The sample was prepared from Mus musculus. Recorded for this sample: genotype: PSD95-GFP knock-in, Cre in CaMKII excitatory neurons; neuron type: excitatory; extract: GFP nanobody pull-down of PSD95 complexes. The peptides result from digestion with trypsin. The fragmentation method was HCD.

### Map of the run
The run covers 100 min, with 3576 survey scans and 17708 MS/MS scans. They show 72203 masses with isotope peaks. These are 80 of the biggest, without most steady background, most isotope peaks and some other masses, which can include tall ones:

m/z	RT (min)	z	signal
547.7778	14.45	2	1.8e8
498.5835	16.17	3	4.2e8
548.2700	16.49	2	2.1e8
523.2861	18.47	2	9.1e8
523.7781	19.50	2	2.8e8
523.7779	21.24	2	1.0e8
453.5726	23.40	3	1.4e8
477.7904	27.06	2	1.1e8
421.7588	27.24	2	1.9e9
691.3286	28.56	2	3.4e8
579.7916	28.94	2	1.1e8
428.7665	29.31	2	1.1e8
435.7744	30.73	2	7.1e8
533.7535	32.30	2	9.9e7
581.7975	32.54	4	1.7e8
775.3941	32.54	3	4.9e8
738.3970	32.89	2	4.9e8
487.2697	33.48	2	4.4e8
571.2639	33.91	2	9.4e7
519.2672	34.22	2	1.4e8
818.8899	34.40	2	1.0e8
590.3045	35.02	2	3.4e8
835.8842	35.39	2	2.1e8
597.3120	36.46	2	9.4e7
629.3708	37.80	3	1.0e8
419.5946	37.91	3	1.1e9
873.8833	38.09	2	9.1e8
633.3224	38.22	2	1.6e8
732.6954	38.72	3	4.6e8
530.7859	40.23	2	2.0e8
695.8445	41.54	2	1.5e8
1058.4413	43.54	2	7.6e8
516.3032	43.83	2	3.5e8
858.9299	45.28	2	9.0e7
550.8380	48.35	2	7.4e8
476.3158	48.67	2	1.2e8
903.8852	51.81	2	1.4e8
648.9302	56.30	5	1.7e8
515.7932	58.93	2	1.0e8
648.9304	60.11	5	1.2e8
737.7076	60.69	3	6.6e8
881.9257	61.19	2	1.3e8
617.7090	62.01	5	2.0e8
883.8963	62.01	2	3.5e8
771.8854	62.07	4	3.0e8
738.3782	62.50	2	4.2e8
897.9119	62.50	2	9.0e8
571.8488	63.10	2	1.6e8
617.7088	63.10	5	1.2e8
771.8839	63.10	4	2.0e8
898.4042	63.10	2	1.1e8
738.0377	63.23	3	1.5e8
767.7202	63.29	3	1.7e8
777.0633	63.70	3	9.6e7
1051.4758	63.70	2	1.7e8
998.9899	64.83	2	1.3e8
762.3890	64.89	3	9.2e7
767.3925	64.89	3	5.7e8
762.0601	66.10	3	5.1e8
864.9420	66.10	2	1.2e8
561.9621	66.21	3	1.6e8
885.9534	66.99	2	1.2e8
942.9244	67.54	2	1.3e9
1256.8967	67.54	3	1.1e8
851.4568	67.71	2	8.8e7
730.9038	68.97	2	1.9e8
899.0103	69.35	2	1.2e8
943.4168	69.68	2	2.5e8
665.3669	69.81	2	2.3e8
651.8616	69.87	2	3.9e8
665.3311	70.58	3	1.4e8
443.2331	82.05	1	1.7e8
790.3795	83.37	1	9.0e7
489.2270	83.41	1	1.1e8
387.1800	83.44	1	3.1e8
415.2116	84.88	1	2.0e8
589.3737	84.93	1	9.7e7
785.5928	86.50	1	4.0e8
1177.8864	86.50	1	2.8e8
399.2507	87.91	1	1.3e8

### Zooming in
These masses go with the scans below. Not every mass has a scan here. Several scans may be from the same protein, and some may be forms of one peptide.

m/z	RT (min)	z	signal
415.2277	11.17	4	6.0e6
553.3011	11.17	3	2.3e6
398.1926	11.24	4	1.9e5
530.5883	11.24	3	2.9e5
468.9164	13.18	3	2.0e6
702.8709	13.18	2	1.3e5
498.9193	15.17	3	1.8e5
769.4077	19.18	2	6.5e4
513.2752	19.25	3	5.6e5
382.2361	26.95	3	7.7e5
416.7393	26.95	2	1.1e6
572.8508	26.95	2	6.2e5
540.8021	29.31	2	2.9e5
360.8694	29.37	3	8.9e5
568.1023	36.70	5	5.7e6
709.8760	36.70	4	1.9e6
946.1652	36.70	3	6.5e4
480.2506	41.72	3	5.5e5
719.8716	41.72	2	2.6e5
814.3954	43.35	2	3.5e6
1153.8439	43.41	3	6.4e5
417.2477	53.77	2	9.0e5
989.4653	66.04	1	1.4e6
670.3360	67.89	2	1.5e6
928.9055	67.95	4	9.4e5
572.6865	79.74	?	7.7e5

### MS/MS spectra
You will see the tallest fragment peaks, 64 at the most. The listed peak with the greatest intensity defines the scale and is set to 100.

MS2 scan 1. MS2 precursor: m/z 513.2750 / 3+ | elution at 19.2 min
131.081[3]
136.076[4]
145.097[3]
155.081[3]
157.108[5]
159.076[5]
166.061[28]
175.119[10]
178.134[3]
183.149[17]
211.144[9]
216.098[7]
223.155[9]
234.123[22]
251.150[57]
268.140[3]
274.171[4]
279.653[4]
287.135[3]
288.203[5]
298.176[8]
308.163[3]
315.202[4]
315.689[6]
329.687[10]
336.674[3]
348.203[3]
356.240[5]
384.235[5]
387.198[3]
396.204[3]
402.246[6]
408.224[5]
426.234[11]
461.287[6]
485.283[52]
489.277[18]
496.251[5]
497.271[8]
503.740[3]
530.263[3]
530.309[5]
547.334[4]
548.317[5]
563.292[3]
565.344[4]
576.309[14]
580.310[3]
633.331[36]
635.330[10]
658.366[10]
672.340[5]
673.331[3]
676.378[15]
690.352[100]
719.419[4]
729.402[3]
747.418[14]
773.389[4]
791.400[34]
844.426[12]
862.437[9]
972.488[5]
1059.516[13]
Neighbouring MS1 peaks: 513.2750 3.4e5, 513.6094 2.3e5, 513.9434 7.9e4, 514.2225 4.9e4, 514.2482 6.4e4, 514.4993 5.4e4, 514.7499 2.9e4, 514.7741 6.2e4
Leading candidate: IHPLSQATGGSSNIR
Match confidence: very strong
Competing matches: -
Protein: Cyclin-dependent kinase-like 5 (Cdkl5, Q3UTQ8)
Matched peaks: y_1 at 175.119, y_2 at 288.203, y_3 at 402.246, y_4 at 489.277, y_5 at 576.309, y_6 at 633.331, y_7 at 690.352, y_8 at 791.400, y_8^2+ at 396.204, y_9 at 862.437, b_2 at 251.150, b_3 at 348.203, b_4 at 461.287, b_5 at 548.317, b_6 at 676.378, b_7 at 747.418, y_1-18 at 157.108, y_3-18 at 384.235, y_5-18^2+ at 279.653, y_6-18^2+ at 308.163, y_7-18 at 672.340, y_7-17 at 673.331, y_7-18^2+ at 336.674, y_8-18 at 773.389, y_8-18^2+ at 387.198, y_9-18 at 844.426, y_10-18 at 972.488, y_11-18 at 1059.516, y_11-18^2+ at 530.263, y_13-18^2+ at 635.330, b_5-18 at 530.309, b_6-18 at 658.366, b_6-18^2+ at 329.687, b_7-18 at 729.402, a_2 at 223.155, a_7 at 719.419, int TG-28 at 131.081, int TG at 159.076, int PL-28 at 183.149, int PL at 211.144, int SQ at 216.098, int SQA at 287.135, int PLS at 298.176, int PLSQ at 426.234, int PLSQA at 497.271

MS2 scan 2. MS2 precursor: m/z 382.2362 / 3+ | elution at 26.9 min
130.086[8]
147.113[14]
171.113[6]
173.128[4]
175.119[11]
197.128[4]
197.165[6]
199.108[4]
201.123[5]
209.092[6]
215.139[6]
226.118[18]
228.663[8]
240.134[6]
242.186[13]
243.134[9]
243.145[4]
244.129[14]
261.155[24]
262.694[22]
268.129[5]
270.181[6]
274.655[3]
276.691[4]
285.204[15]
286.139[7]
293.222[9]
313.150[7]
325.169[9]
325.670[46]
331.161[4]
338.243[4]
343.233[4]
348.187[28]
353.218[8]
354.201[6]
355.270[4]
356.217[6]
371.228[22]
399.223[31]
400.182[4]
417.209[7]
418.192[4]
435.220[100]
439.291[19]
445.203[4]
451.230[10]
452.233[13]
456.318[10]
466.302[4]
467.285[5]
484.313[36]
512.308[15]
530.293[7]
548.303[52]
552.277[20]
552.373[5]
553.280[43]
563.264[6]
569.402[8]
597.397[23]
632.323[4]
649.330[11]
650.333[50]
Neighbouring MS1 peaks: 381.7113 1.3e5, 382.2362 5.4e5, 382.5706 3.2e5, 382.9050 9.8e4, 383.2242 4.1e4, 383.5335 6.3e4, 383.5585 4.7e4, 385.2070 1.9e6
Leading candidate: LKELILSSNK
Match confidence: very strong
Competing matches: -
Protein: Leucine-rich repeat transmembrane neuronal protein 4 (Lrrtm4, Q80XG9) (or a close relative)
Matched peaks: y_1 at 147.113, y_2 at 261.155, y_3 at 348.187, y_4 at 435.220, y_5 at 548.303, y_5^2+ at 274.655, b_2 at 242.186, b_3 at 371.228, b_4 at 484.313, b_5 at 597.397, y_1-17 at 130.086, y_2-18 at 243.145, y_2-17 at 244.129, y_3-17 at 331.161, y_4-18 at 417.209, y_4-17 at 418.192, y_5-18 at 530.293, b_3-18 at 353.218, b_3-17 at 354.201, b_4-18 at 466.302, b_4-17 at 467.285, a_3 at 343.233, a_4 at 456.318, a_5 at 569.402, int LS-28 at 173.128, int LS at 201.123, int EL-28 at 215.139, int EL at 243.134, int ELI at 356.217

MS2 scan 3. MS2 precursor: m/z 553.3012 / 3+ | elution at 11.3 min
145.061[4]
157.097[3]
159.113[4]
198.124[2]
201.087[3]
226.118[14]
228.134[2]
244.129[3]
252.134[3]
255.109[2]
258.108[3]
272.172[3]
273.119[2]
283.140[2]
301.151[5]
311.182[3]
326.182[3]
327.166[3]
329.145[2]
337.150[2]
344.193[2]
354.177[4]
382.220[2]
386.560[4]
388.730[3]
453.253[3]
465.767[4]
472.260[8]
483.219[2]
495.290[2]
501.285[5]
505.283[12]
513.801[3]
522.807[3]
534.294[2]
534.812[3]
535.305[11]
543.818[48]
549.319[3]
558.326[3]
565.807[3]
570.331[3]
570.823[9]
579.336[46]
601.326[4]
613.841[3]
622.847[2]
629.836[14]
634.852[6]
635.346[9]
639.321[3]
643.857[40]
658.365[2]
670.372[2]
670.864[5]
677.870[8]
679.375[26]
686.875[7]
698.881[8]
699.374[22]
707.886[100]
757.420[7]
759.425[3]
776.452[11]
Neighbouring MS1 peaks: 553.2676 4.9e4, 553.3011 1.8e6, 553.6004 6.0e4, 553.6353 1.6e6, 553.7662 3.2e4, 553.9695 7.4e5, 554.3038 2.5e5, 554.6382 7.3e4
Leading candidate: GSVGAEAPGRPPGPRPR
Match confidence: very strong
Competing matches: -
Protein: MKIAA1232 protein (Dlg3, Q80TH1)
Matched peaks: y_2 at 272.172, y_7 at 776.452, y_7^2+ at 388.730, y_9^2+ at 495.290, y_10^2+ at 543.818, y_11^2+ at 579.336, y_12^2+ at 643.857, y_13^2+ at 679.375, y_14^2+ at 707.886, y_14^3+ at 472.260, y_15^2+ at 757.420, y_15^3+ at 505.283, y_16^3+ at 534.294, b_2 at 145.061, b_3 at 244.129, b_4 at 301.151, y_7-17 at 759.425, y_10-17^2+ at 535.305, y_11-17^2+ at 570.823, y_12-18^2+ at 634.852, y_12-17^2+ at 635.346, y_13-18^2+ at 670.372, y_13-17^2+ at 670.864, y_14-18^2+ at 698.881, y_14-17^2+ at 699.374, b_3-18 at 226.118, b_4-18 at 283.140, b_5-18 at 354.177, b_6-18 at 483.219, int VG at 157.097, int AE at 201.087, int VGA at 228.134, int PPG at 252.134, int GAE at 258.108, int PGR at 311.182, int GAEA at 329.145, int APGR at 382.220

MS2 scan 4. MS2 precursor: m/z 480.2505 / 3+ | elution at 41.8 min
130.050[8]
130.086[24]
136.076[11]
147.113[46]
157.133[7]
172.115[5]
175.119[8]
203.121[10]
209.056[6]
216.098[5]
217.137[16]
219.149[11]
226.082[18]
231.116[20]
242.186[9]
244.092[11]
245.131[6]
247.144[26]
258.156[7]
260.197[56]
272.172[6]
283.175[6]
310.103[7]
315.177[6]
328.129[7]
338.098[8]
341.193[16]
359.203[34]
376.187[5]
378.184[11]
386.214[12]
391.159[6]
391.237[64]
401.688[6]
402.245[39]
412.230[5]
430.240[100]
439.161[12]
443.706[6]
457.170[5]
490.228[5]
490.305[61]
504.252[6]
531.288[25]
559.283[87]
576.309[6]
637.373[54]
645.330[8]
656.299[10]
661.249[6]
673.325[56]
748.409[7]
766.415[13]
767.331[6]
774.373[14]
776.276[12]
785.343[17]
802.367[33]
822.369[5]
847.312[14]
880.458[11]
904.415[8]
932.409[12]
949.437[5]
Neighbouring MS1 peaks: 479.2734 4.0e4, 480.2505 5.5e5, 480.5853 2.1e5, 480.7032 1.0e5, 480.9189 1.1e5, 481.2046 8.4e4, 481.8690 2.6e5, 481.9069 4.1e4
Leading candidate: RTTAENEFVMLK
Match confidence: very strong
Competing matches: -
Protein: Keratin, type II cytoskeletal 5 (KRT5, P13647, Homo sapiens) (or a close relative), a common contaminant
Matched peaks: y_1 at 147.113, y_2 at 260.197, y_3 at 391.237, y_4 at 490.305, y_5 at 637.373, y_6 at 766.415, y_7 at 880.458, b_2 at 258.156, b_3 at 359.203, b_4 at 430.240, b_5 at 559.283, b_6 at 673.325, b_7 at 802.367, b_7^2+ at 401.688, b_8 at 949.437, y_1-17 at 130.086, y_2-18 at 242.186, y_6-18 at 748.409, b_3-18 at 341.193, b_4-18 at 412.230, b_6-17 at 656.299, b_7-17 at 785.343, b_8-17 at 932.409, a_4 at 402.245, a_5 at 531.288, a_6 at 645.330, a_7 at 774.373, int VM-28 at 203.121, int EN-28 at 216.098, int ML-28 at 217.137, int FV-28 at 219.149, int EN-18 at 226.082, int VM at 231.116, int EN at 244.092, int ML at 245.131, int FV at 247.144, int EFV at 376.187, int FVM at 378.184, int NEF at 391.159, int NEFV at 490.228

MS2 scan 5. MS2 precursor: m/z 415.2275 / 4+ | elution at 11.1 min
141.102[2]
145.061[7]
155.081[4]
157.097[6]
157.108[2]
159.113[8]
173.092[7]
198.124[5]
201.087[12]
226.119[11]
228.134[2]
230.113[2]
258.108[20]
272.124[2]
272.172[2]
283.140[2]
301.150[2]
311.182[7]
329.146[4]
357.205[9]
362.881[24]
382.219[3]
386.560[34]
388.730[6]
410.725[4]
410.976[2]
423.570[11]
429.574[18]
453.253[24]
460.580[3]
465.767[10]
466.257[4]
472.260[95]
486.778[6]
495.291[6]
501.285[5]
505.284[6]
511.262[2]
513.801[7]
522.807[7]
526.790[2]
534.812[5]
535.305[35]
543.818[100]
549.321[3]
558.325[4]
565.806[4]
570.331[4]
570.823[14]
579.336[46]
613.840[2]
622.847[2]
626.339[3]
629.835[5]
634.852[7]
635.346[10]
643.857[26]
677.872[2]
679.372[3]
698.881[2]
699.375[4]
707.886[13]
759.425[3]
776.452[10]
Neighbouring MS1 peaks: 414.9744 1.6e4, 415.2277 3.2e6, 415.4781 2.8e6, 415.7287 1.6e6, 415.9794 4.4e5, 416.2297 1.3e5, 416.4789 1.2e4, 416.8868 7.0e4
Same neutral mass as scan 3, in a different charge state and at about the same time. Shared peaks include scan 3's y_9^2+, y_10^2+, y_11^2+, y_12^2+, y_13^2+, y_14^2+, y_14^3+ and y_15^3+.
Leading candidate: GSVGAEAPGRPPGPRPR
Match confidence: very strong
Competing matches: -
Protein: MKIAA1232 protein (Dlg3, Q80TH1)
Matched peaks: y_2 at 272.172, y_7 at 776.452, y_7^2+ at 388.730, y_9^2+ at 495.291, y_10^2+ at 543.818, y_10^3+ at 362.881, y_11^2+ at 579.336, y_11^3+ at 386.560, y_12^2+ at 643.857, y_12^3+ at 429.574, y_13^2+ at 679.372, y_13^3+ at 453.253, y_14^2+ at 707.886, y_14^3+ at 472.260, y_15^3+ at 505.284, b_2 at 145.061, b_4 at 301.150, y_1-18 at 157.108, y_7-17 at 759.425, y_9-17^2+ at 486.778, y_10-17^2+ at 535.305, y_11-17^2+ at 570.823, y_12-18^2+ at 634.852, y_12-17^2+ at 635.346, y_14-18^2+ at 698.881, y_14-17^2+ at 699.375, b_3-18 at 226.119, b_4-18 at 283.140, prec-18^4+ at 410.725, int PG at 155.081, int VG at 157.097, int AE-28 at 173.092, int AE at 201.087, int VGA at 228.134, int GAE at 258.108, int AEA at 272.124, int PGR at 311.182, int GAEA at 329.146, int APGR at 382.219, prec-18^4+ M+1 at 410.976

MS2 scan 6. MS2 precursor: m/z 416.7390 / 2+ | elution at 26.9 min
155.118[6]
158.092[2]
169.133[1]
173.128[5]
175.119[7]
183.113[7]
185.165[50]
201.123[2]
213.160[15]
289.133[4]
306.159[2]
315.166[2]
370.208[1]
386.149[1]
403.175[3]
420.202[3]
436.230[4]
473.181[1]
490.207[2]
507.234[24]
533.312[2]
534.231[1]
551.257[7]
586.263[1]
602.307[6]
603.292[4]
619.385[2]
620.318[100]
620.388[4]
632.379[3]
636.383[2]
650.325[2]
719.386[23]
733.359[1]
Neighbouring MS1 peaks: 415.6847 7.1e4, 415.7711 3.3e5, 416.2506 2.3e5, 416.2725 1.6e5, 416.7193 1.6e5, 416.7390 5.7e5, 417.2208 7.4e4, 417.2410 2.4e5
Leading candidate: IVLSNMR
Match confidence: very strong
Competing matches: -
Protein: IQ motif and SEC7 domain-containing protein 1 (Iqsec1, Q8R0S2)
Matched peaks: y_1 at 175.119, y_2 at 306.159, y_3 at 420.202, y_4 at 507.234, y_5 at 620.318, y_6 at 719.386, b_2 at 213.160, y_1-17 at 158.092, y_2-17 at 289.133, y_3-17 at 403.175, y_4-17 at 490.207, y_5-18 at 602.307, y_5-17 at 603.292, a_2 at 185.165, int LS-28 at 173.128, int LS-18 at 183.113, int LS at 201.123, int LSN at 315.166

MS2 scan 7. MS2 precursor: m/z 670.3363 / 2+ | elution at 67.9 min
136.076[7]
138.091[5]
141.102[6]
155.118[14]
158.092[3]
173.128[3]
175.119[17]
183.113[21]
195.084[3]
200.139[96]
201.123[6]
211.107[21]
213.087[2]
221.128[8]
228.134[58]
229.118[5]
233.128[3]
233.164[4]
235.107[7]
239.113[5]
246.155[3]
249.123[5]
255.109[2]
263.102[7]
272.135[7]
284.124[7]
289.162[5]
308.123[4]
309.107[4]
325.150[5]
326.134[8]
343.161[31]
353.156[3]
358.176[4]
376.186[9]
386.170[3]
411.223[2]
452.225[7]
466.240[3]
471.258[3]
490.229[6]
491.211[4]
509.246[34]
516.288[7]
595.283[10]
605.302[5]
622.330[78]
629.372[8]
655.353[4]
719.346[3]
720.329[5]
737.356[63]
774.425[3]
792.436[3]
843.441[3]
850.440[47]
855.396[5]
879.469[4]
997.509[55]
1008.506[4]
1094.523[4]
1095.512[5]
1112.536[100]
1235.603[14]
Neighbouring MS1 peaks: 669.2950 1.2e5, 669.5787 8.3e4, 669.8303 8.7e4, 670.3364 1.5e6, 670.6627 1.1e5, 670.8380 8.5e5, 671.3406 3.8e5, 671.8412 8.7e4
Leading candidate: NLDFLDLGYNR
Match confidence: very strong
Competing matches: -
Protein: Leucine-rich repeat transmembrane neuronal protein 4 (Lrrtm4, Q80XG9)
Matched peaks: y_1 at 175.119, y_2 at 289.162, y_3 at 452.225, y_4 at 509.246, y_5 at 622.330, y_6 at 737.356, y_7 at 850.440, y_8 at 997.509, y_9 at 1112.536, b_2 at 228.134, b_3 at 343.161, b_4 at 490.229, y_1-17 at 158.092, y_2-17 at 272.135, y_5-17 at 605.302, y_6-18 at 719.346, y_6-17 at 720.329, y_9-18 at 1094.523, y_9-17 at 1095.512, b_2-17 at 211.107, b_3-18 at 325.150, b_3-17 at 326.134, a_2 at 200.139, int LD-28 at 201.123, int LD at 229.118, int DF-28 at 235.107, int DF at 263.102, int LDF at 376.186, int DFLD at 491.211, Y immonium at 136.076

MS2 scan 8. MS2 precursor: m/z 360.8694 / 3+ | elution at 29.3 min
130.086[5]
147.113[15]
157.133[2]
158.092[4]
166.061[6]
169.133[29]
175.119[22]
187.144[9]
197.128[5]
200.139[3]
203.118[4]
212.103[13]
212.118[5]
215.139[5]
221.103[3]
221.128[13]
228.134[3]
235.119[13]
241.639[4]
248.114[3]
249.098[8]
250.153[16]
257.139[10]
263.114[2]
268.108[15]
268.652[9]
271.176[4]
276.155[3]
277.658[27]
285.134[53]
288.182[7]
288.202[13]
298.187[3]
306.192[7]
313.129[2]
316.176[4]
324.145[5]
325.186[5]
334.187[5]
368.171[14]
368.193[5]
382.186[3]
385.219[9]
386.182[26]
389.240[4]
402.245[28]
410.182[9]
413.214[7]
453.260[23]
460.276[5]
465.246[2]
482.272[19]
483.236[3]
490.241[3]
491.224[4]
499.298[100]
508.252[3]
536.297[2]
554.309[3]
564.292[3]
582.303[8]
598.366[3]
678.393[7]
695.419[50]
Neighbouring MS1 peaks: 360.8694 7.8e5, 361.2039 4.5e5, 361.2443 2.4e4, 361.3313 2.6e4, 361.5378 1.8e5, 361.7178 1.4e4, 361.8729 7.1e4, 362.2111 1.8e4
Leading candidate: TFHPVPNLR
Match confidence: very strong
Competing matches: -
Protein: Leucine-rich repeat transmembrane neuronal protein 4 (Lrrtm4, Q80XG9)
Matched peaks: y_1 at 175.119, y_2 at 288.202, y_3 at 402.245, y_4 at 499.298, y_4^2+ at 250.153, y_5 at 598.366, y_6 at 695.419, b_3 at 386.182, b_4 at 483.236, b_5 at 582.303, y_1-17 at 158.092, y_2-17 at 271.176, y_3-17 at 385.219, y_4-17 at 482.272, y_4-17^2+ at 241.639, y_6-17 at 678.393, b_3-18 at 368.171, b_5-18 at 564.292, a_2 at 221.128, a_5 at 554.309, int PV-28 at 169.133, int PV at 197.128, int NL-28 at 200.139, int PN at 212.103, int NL at 228.134, int HP at 235.119, int FH-28 at 257.139, int FH at 285.134, int PNL at 325.186, int HPV at 334.187, int FHP at 382.186

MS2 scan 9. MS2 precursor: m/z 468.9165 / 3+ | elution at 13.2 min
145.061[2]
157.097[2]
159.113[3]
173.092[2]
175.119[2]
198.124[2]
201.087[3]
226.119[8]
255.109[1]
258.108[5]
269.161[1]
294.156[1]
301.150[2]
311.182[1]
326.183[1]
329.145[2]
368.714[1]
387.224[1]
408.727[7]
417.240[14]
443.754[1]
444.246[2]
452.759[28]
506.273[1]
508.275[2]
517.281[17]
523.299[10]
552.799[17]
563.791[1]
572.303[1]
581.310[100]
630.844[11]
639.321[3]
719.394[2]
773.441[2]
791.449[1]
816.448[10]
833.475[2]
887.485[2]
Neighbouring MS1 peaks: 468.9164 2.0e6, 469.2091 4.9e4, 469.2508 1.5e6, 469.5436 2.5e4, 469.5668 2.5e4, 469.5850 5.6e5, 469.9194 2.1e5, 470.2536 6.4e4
Against scan 5, the neutral mass is about 253.15 Da lighter. The peaks in common include scan 5's b_2 and b_4. Shifted by that mass, divided by the ion's charge: that scan's y_7 to 523.299 (y_5 here), y_9^2+ to 368.714 (y_7^2+ here), y_10^2+ to 417.240 (y_8^2+ here), y_11^2+ to 452.759 (y_9^2+ here), y_12^2+ to 517.281 (y_10^2+ here).
Leading candidate: GSVGAEAPGRPPGPR
Match confidence: very strong
Competing matches: -
Protein: MKIAA1232 protein (Dlg3, Q80TH1)
Matched peaks: y_1 at 175.119, y_5 at 523.299, y_7^2+ at 368.714, y_8 at 833.475, y_8^2+ at 417.240, y_9^2+ at 452.759, y_10^2+ at 517.281, y_11^2+ at 552.799, y_12^2+ at 581.310, y_13^2+ at 630.844, b_2 at 145.061, b_4 at 301.150, y_3-18 at 311.182, y_5-17 at 506.273, y_7-17 at 719.394, y_8-17 at 816.448, y_8-17^2+ at 408.727, y_9-17 at 887.485, y_9-17^2+ at 444.246, y_10-18^2+ at 508.275, y_12-18^2+ at 572.303, b_3-18 at 226.119, int VG at 157.097, int AE-28 at 173.092, int AE at 201.087, int GAE at 258.108, int GAEA at 329.145

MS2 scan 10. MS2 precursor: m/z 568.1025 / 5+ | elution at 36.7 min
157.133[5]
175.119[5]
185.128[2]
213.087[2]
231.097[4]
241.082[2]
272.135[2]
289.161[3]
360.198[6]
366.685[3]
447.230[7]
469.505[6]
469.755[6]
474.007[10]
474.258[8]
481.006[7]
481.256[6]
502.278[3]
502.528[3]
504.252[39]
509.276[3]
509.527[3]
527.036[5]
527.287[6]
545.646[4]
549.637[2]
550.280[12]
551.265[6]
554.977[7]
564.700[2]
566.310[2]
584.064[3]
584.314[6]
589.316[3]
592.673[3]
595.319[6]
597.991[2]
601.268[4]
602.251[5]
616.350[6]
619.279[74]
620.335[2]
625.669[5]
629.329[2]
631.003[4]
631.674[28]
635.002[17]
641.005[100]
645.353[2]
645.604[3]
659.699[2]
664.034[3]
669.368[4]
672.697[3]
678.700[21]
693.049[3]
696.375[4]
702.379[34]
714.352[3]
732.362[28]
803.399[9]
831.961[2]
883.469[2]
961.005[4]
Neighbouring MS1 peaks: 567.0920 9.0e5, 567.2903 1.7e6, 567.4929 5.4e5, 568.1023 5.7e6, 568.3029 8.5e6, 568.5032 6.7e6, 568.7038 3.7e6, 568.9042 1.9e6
Leading candidate: EEPELRPRPPRPLESHLAIN(+0.98)GSANR
Match confidence: strong
Competing matches: -
Protein: IQ motif and SEC7 domain-containing protein 1 (Iqsec1, Q8R0S2)
Matched peaks: y_1 at 175.119, y_2 at 289.161, y_3 at 360.198, y_4 at 447.230, y_5 at 504.252, y_6 at 619.279, y_7 at 732.362, y_7^2+ at 366.685, y_8 at 803.399, b_14^3+ at 566.310, b_15^3+ at 595.319, b_16^2+ at 961.005, b_16^3+ at 641.005, b_17^3+ at 678.700, b_18^3+ at 702.379, y_2-17 at 272.135, y_6-18 at 601.268, y_6-17 at 602.251, y_7-18 at 714.352, b_2-18 at 241.082, b_15-18^2+ at 883.469, a_2 at 231.097, prec-17^5+ at 564.700, int LA-28 at 157.133, int LA at 185.128

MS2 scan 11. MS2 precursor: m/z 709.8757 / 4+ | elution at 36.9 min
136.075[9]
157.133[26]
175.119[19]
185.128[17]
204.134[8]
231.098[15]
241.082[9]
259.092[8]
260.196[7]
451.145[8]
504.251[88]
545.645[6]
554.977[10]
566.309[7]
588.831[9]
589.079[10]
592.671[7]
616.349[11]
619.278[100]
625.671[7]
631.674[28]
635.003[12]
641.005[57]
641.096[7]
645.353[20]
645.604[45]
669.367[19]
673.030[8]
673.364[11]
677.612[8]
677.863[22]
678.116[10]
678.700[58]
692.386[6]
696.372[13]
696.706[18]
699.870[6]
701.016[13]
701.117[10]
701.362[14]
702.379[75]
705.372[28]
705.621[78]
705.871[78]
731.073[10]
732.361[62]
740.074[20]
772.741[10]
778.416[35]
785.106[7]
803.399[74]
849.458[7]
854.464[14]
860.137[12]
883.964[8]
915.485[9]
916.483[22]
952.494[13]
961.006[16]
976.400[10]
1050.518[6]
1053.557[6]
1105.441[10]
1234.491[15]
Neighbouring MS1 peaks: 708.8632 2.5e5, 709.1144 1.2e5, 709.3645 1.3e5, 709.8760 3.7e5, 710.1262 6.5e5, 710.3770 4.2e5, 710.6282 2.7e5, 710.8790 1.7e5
Same neutral mass as scan 10, at another charge and at about the same time. Recurring here: scan 10's b_16^3+, b_17^3+, b_18^3+, y_1, y_5, y_6, y_7 and y_8.
Leading candidate: EEPELRPRPPRPLESHLAIN(+0.98)GSANR
Match confidence: strong
Competing matches: -
Protein: IQ motif and SEC7 domain-containing protein 1 (Iqsec1, Q8R0S2)
Matched peaks: y_1 at 175.119, y_5 at 504.251, y_6 at 619.278, y_7 at 732.361, y_8 at 803.399, y_9 at 916.483, y_17^2+ at 915.485, y_23^3+ at 860.137, y_23^4+ at 645.353, y_24^4+ at 677.612, b_2 at 259.092, b_14^3+ at 566.309, b_16^2+ at 961.006, b_16^3+ at 641.005, b_17^3+ at 678.700, b_18^3+ at 702.379, b_19^3+ at 740.074, b_20^3+ at 778.416, b_2-18 at 241.082, b_15-17^2+ at 883.964, b_16-17^2+ at 952.494, a_2 at 231.098, prec-18^4+ at 705.372, prec-17^4+ at 705.621, int LA-28 at 157.133, int LA at 185.128, y_23^4+ M+1 at 645.604, y_24^4+ M+1 at 677.863, y_24^4+ M+2 at 678.116, prec-17^4+ M+1 at 705.871

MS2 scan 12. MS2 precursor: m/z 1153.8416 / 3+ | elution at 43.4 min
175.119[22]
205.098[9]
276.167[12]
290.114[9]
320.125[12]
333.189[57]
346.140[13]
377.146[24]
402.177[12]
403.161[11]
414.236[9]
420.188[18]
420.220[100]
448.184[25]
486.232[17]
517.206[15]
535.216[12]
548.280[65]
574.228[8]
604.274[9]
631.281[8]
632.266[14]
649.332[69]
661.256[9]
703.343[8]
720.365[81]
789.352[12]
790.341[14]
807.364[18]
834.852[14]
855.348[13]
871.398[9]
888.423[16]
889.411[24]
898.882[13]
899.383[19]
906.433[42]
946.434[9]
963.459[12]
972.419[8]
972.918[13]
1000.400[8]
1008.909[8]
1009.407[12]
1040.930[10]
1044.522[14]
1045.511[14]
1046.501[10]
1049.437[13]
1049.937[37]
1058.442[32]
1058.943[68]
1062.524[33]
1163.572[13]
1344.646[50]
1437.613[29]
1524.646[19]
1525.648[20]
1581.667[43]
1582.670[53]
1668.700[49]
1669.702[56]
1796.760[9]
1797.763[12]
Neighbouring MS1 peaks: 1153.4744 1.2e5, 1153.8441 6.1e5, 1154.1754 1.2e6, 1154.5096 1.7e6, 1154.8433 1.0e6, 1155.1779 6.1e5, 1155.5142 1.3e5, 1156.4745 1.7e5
Leading candidate: no confident match

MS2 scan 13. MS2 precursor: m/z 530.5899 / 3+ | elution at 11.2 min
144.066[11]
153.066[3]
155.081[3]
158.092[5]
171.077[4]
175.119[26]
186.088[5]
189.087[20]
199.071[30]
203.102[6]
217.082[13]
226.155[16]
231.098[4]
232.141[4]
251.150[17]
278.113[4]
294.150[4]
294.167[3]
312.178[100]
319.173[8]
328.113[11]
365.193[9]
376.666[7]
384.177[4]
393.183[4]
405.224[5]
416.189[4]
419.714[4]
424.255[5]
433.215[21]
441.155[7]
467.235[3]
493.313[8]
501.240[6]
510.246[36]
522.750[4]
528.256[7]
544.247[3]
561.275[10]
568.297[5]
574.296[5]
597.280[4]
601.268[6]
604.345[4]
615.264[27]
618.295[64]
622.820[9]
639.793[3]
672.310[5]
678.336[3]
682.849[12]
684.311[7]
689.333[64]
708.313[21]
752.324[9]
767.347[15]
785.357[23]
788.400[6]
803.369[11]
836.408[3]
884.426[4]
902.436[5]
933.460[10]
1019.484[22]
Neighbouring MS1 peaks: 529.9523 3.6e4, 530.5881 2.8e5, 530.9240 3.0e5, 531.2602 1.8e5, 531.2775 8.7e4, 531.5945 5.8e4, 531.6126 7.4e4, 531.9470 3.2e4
Leading candidate: DTEPKPGLHGMDHR
Match confidence: very strong
Competing matches: -
Protein: IQ motif and SEC7 domain-containing protein 1 (Iqsec1, Q8R0S2)
Matched peaks: y_1 at 175.119, y_2 at 312.178, y_5 at 615.264, y_6 at 752.324, y_6^2+ at 376.666, y_9 at 1019.484, y_9^2+ at 510.246, y_10^2+ at 574.296, y_11^2+ at 622.820, b_2 at 217.082, b_12^2+ at 639.793, y_1-17 at 158.092, y_2-18 at 294.167, y_9-18^2+ at 501.240, y_12-18^2+ at 678.336, b_2-18 at 199.071, b_3-18 at 328.113, a_2 at 189.087, int PG at 155.081, int TE-28 at 203.102, int PK at 226.155, int TE at 231.098, int PGLH at 405.224, int HGMD at 441.155, int PKPGL at 493.313
Probably co-isolated: LHNYSSTVAGQNSGR, 3+, precursor 530.93. Ions: y_2 at 232.141, b_2 at 251.150, y_3 at 319.173, b_3 at 365.193, y_4 at 433.215, b_4 at 528.256, y_5 at 561.275, y_6 at 618.295, y_7 at 689.333, y_8 at 788.400, b_7 at 803.369, b_8 at 902.436

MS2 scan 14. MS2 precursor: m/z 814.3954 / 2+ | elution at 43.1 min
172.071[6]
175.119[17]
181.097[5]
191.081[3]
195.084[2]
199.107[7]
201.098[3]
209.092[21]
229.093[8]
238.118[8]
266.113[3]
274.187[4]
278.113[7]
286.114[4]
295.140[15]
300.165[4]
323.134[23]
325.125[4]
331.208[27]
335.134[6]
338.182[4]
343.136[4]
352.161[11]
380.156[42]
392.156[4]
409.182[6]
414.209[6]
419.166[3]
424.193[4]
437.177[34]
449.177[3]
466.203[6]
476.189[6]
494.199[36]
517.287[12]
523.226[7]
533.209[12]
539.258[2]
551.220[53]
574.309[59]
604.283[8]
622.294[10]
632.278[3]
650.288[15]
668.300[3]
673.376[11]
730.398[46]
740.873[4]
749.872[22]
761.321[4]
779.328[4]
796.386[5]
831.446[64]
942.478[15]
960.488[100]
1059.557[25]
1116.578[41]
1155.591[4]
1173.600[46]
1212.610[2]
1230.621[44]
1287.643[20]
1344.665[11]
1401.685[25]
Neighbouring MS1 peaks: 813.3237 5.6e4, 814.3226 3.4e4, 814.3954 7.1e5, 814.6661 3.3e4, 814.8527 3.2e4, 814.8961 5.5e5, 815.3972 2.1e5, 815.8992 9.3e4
Leading candidate: EPGGGGGGVETGVGWGVR
Match confidence: very strong
Competing matches: -
Protein: MKIAA1232 protein (Dlg3, Q80TH1)
Matched peaks: y_1 at 175.119, y_2 at 274.187, y_3 at 331.208, y_4 at 517.287, y_5 at 574.309, y_6 at 673.376, y_7 at 730.398, y_8 at 831.446, y_9 at 960.488, y_10 at 1059.557, y_11 at 1116.578, y_12 at 1173.600, y_13 at 1230.621, y_14 at 1287.643, y_15 at 1344.665, y_16 at 1401.685, y_17^2+ at 749.872, b_9 at 668.300, y_9-18 at 942.478, y_12-18 at 1155.591, y_13-18 at 1212.610, y_17-18^2+ at 740.873, b_2-18 at 209.092, b_3-18 at 266.113, b_4-18 at 323.134, b_5-18 at 380.156, b_6-18 at 437.177, b_7-18 at 494.199, b_8-18 at 551.220, b_9-18 at 650.288, b_10-18 at 779.328, a_2 at 199.107, int GGG at 172.071, int GGGG at 229.093

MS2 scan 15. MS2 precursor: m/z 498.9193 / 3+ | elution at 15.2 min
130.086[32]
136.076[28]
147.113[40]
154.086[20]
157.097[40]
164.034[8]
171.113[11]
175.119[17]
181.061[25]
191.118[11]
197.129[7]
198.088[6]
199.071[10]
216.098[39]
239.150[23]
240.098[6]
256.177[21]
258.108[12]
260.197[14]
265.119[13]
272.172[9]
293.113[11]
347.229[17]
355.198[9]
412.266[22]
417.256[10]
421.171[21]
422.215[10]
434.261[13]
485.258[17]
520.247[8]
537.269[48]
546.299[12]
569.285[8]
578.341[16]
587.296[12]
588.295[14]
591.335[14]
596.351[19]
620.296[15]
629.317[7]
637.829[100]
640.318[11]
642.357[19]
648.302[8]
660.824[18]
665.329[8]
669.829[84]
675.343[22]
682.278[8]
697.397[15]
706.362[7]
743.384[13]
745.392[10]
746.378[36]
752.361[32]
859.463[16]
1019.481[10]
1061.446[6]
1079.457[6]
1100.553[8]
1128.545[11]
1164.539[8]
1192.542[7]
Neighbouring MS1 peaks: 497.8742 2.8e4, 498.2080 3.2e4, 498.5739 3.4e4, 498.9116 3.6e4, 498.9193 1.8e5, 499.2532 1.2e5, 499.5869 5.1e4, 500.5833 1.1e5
Leading candidate: GVVRPSM(+15.99)SQCSSLK
Match confidence: very strong
Competing matches: -
Protein: IQ motif and SEC7 domain-containing protein 1 (Iqsec1, Q8R0S2)
Matched peaks: y_1 at 147.113, y_2 at 260.197, y_3 at 347.229, y_4 at 434.261, y_5 at 537.269, y_6 at 665.329, y_7 at 752.361, y_11^2+ at 620.296, y_12^2+ at 669.829, b_2 at 157.097, b_4 at 412.266, b_6 at 596.351, b_7 at 743.384, y_1-17 at 130.086, y_5-17 at 520.247, y_6-17 at 648.302, y_10-64 at 1019.481, y_11-64^2+ at 588.295, y_12-64^2+ at 637.829, y_12-18^2+ at 660.824, b_6-18 at 578.341

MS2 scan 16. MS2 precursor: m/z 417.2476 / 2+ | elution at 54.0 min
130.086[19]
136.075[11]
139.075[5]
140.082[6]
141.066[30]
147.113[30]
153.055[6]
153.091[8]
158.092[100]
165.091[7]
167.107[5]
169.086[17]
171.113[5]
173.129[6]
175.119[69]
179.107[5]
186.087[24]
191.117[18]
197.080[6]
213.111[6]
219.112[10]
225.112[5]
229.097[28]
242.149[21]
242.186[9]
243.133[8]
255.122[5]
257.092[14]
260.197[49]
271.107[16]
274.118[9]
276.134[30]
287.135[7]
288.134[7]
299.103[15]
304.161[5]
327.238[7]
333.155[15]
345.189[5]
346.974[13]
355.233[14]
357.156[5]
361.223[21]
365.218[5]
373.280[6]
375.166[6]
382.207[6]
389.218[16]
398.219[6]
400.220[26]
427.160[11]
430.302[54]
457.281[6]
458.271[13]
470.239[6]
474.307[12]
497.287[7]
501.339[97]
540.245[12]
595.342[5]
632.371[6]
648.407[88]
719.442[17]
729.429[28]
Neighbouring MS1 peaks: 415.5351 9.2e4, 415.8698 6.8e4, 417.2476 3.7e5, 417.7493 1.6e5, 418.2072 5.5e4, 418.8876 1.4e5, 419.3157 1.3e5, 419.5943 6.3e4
Leading candidate: NAFAGLLK
Match confidence: very strong
Competing matches: -
Protein: Leucine-rich repeat transmembrane neuronal protein 4 (Lrrtm4, Q80XG9)
Matched peaks: y_1 at 147.113, y_2 at 260.197, y_3 at 373.280, y_4 at 430.302, y_5 at 501.339, y_6 at 648.407, y_7 at 719.442, b_2 at 186.087, b_3 at 333.155, y_1-17 at 130.086, y_2-18 at 242.186, a_2 at 158.092, int GL at 171.113, int AF-28 at 191.117, int AF at 219.112, int AGL at 242.149, int FAG at 276.134, int AGLL at 355.233, int FAGL at 389.218

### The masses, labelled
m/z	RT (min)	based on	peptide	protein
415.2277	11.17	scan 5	GSVGAEAPGRPPGPRPR	Dlg3
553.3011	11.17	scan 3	GSVGAEAPGRPPGPRPR	Dlg3
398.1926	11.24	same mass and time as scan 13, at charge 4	DTEPKPGLHGMDHR	Iqsec1
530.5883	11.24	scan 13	DTEPKPGLHGMDHR	Iqsec1
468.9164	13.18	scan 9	GSVGAEAPGRPPGPR	Dlg3
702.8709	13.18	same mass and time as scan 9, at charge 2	GSVGAEAPGRPPGPR	Dlg3
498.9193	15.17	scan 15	GVVRPSM(+15.99)SQCSSLK	Iqsec1
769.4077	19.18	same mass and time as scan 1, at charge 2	IHPLSQATGGSSNIR	Cdkl5
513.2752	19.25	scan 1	IHPLSQATGGSSNIR	Cdkl5
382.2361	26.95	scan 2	LKELILSSNK	Lrrtm4 (or a close relative)
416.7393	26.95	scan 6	IVLSNMR	Iqsec1
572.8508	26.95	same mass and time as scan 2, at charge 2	LKELILSSNK	Lrrtm4 (or a close relative)
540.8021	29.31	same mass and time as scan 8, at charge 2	TFHPVPNLR	Lrrtm4
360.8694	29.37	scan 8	TFHPVPNLR	Lrrtm4
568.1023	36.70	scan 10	EEPELRPRPPRPLESHLAIN(+0.98)GSANR	Iqsec1
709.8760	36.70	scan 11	EEPELRPRPPRPLESHLAIN(+0.98)GSANR	Iqsec1
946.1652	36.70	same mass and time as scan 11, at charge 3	EEPELRPRPPRPLESHLAIN(+0.98)GSANR	Iqsec1
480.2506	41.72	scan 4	RTTAENEFVMLK	KRT5 of Homo sapiens (or a close relative), a contaminant
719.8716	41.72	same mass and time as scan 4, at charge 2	RTTAENEFVMLK	KRT5 of Homo sapiens (or a close relative), a contaminant
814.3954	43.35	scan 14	EPGGGGGGVETGVGWGVR	Dlg3
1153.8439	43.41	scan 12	unknown	-
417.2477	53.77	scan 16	NAFAGLLK	Lrrtm4
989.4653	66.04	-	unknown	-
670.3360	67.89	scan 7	NLDFLDLGYNR	Lrrtm4
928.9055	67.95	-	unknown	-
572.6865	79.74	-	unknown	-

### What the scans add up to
- Scans 2, 7, 8 and 16: 4 peptides of Leucine-rich repeat transmembrane neuronal protein 4 (Lrrtm4, Q80XG9). These scans cover residues 111-120, 128-136, 182-192 and 199-206 of its 590 residues. 1 of the peptides could also come from a close relative.
- Scans 3, 5, 9 and 14: 3 peptides of MKIAA1232 protein (Dlg3, Q80TH1). These scans cover residues 54-70 and 92-109 of its 950 residues.
- Scans 6, 10, 11, 13 and 15: 4 peptides of IQ motif and SEC7 domain-containing protein 1 (Iqsec1, Q8R0S2). These scans cover residues 169-175, 276-289, 431-455 and 879-892 of its 961 residues.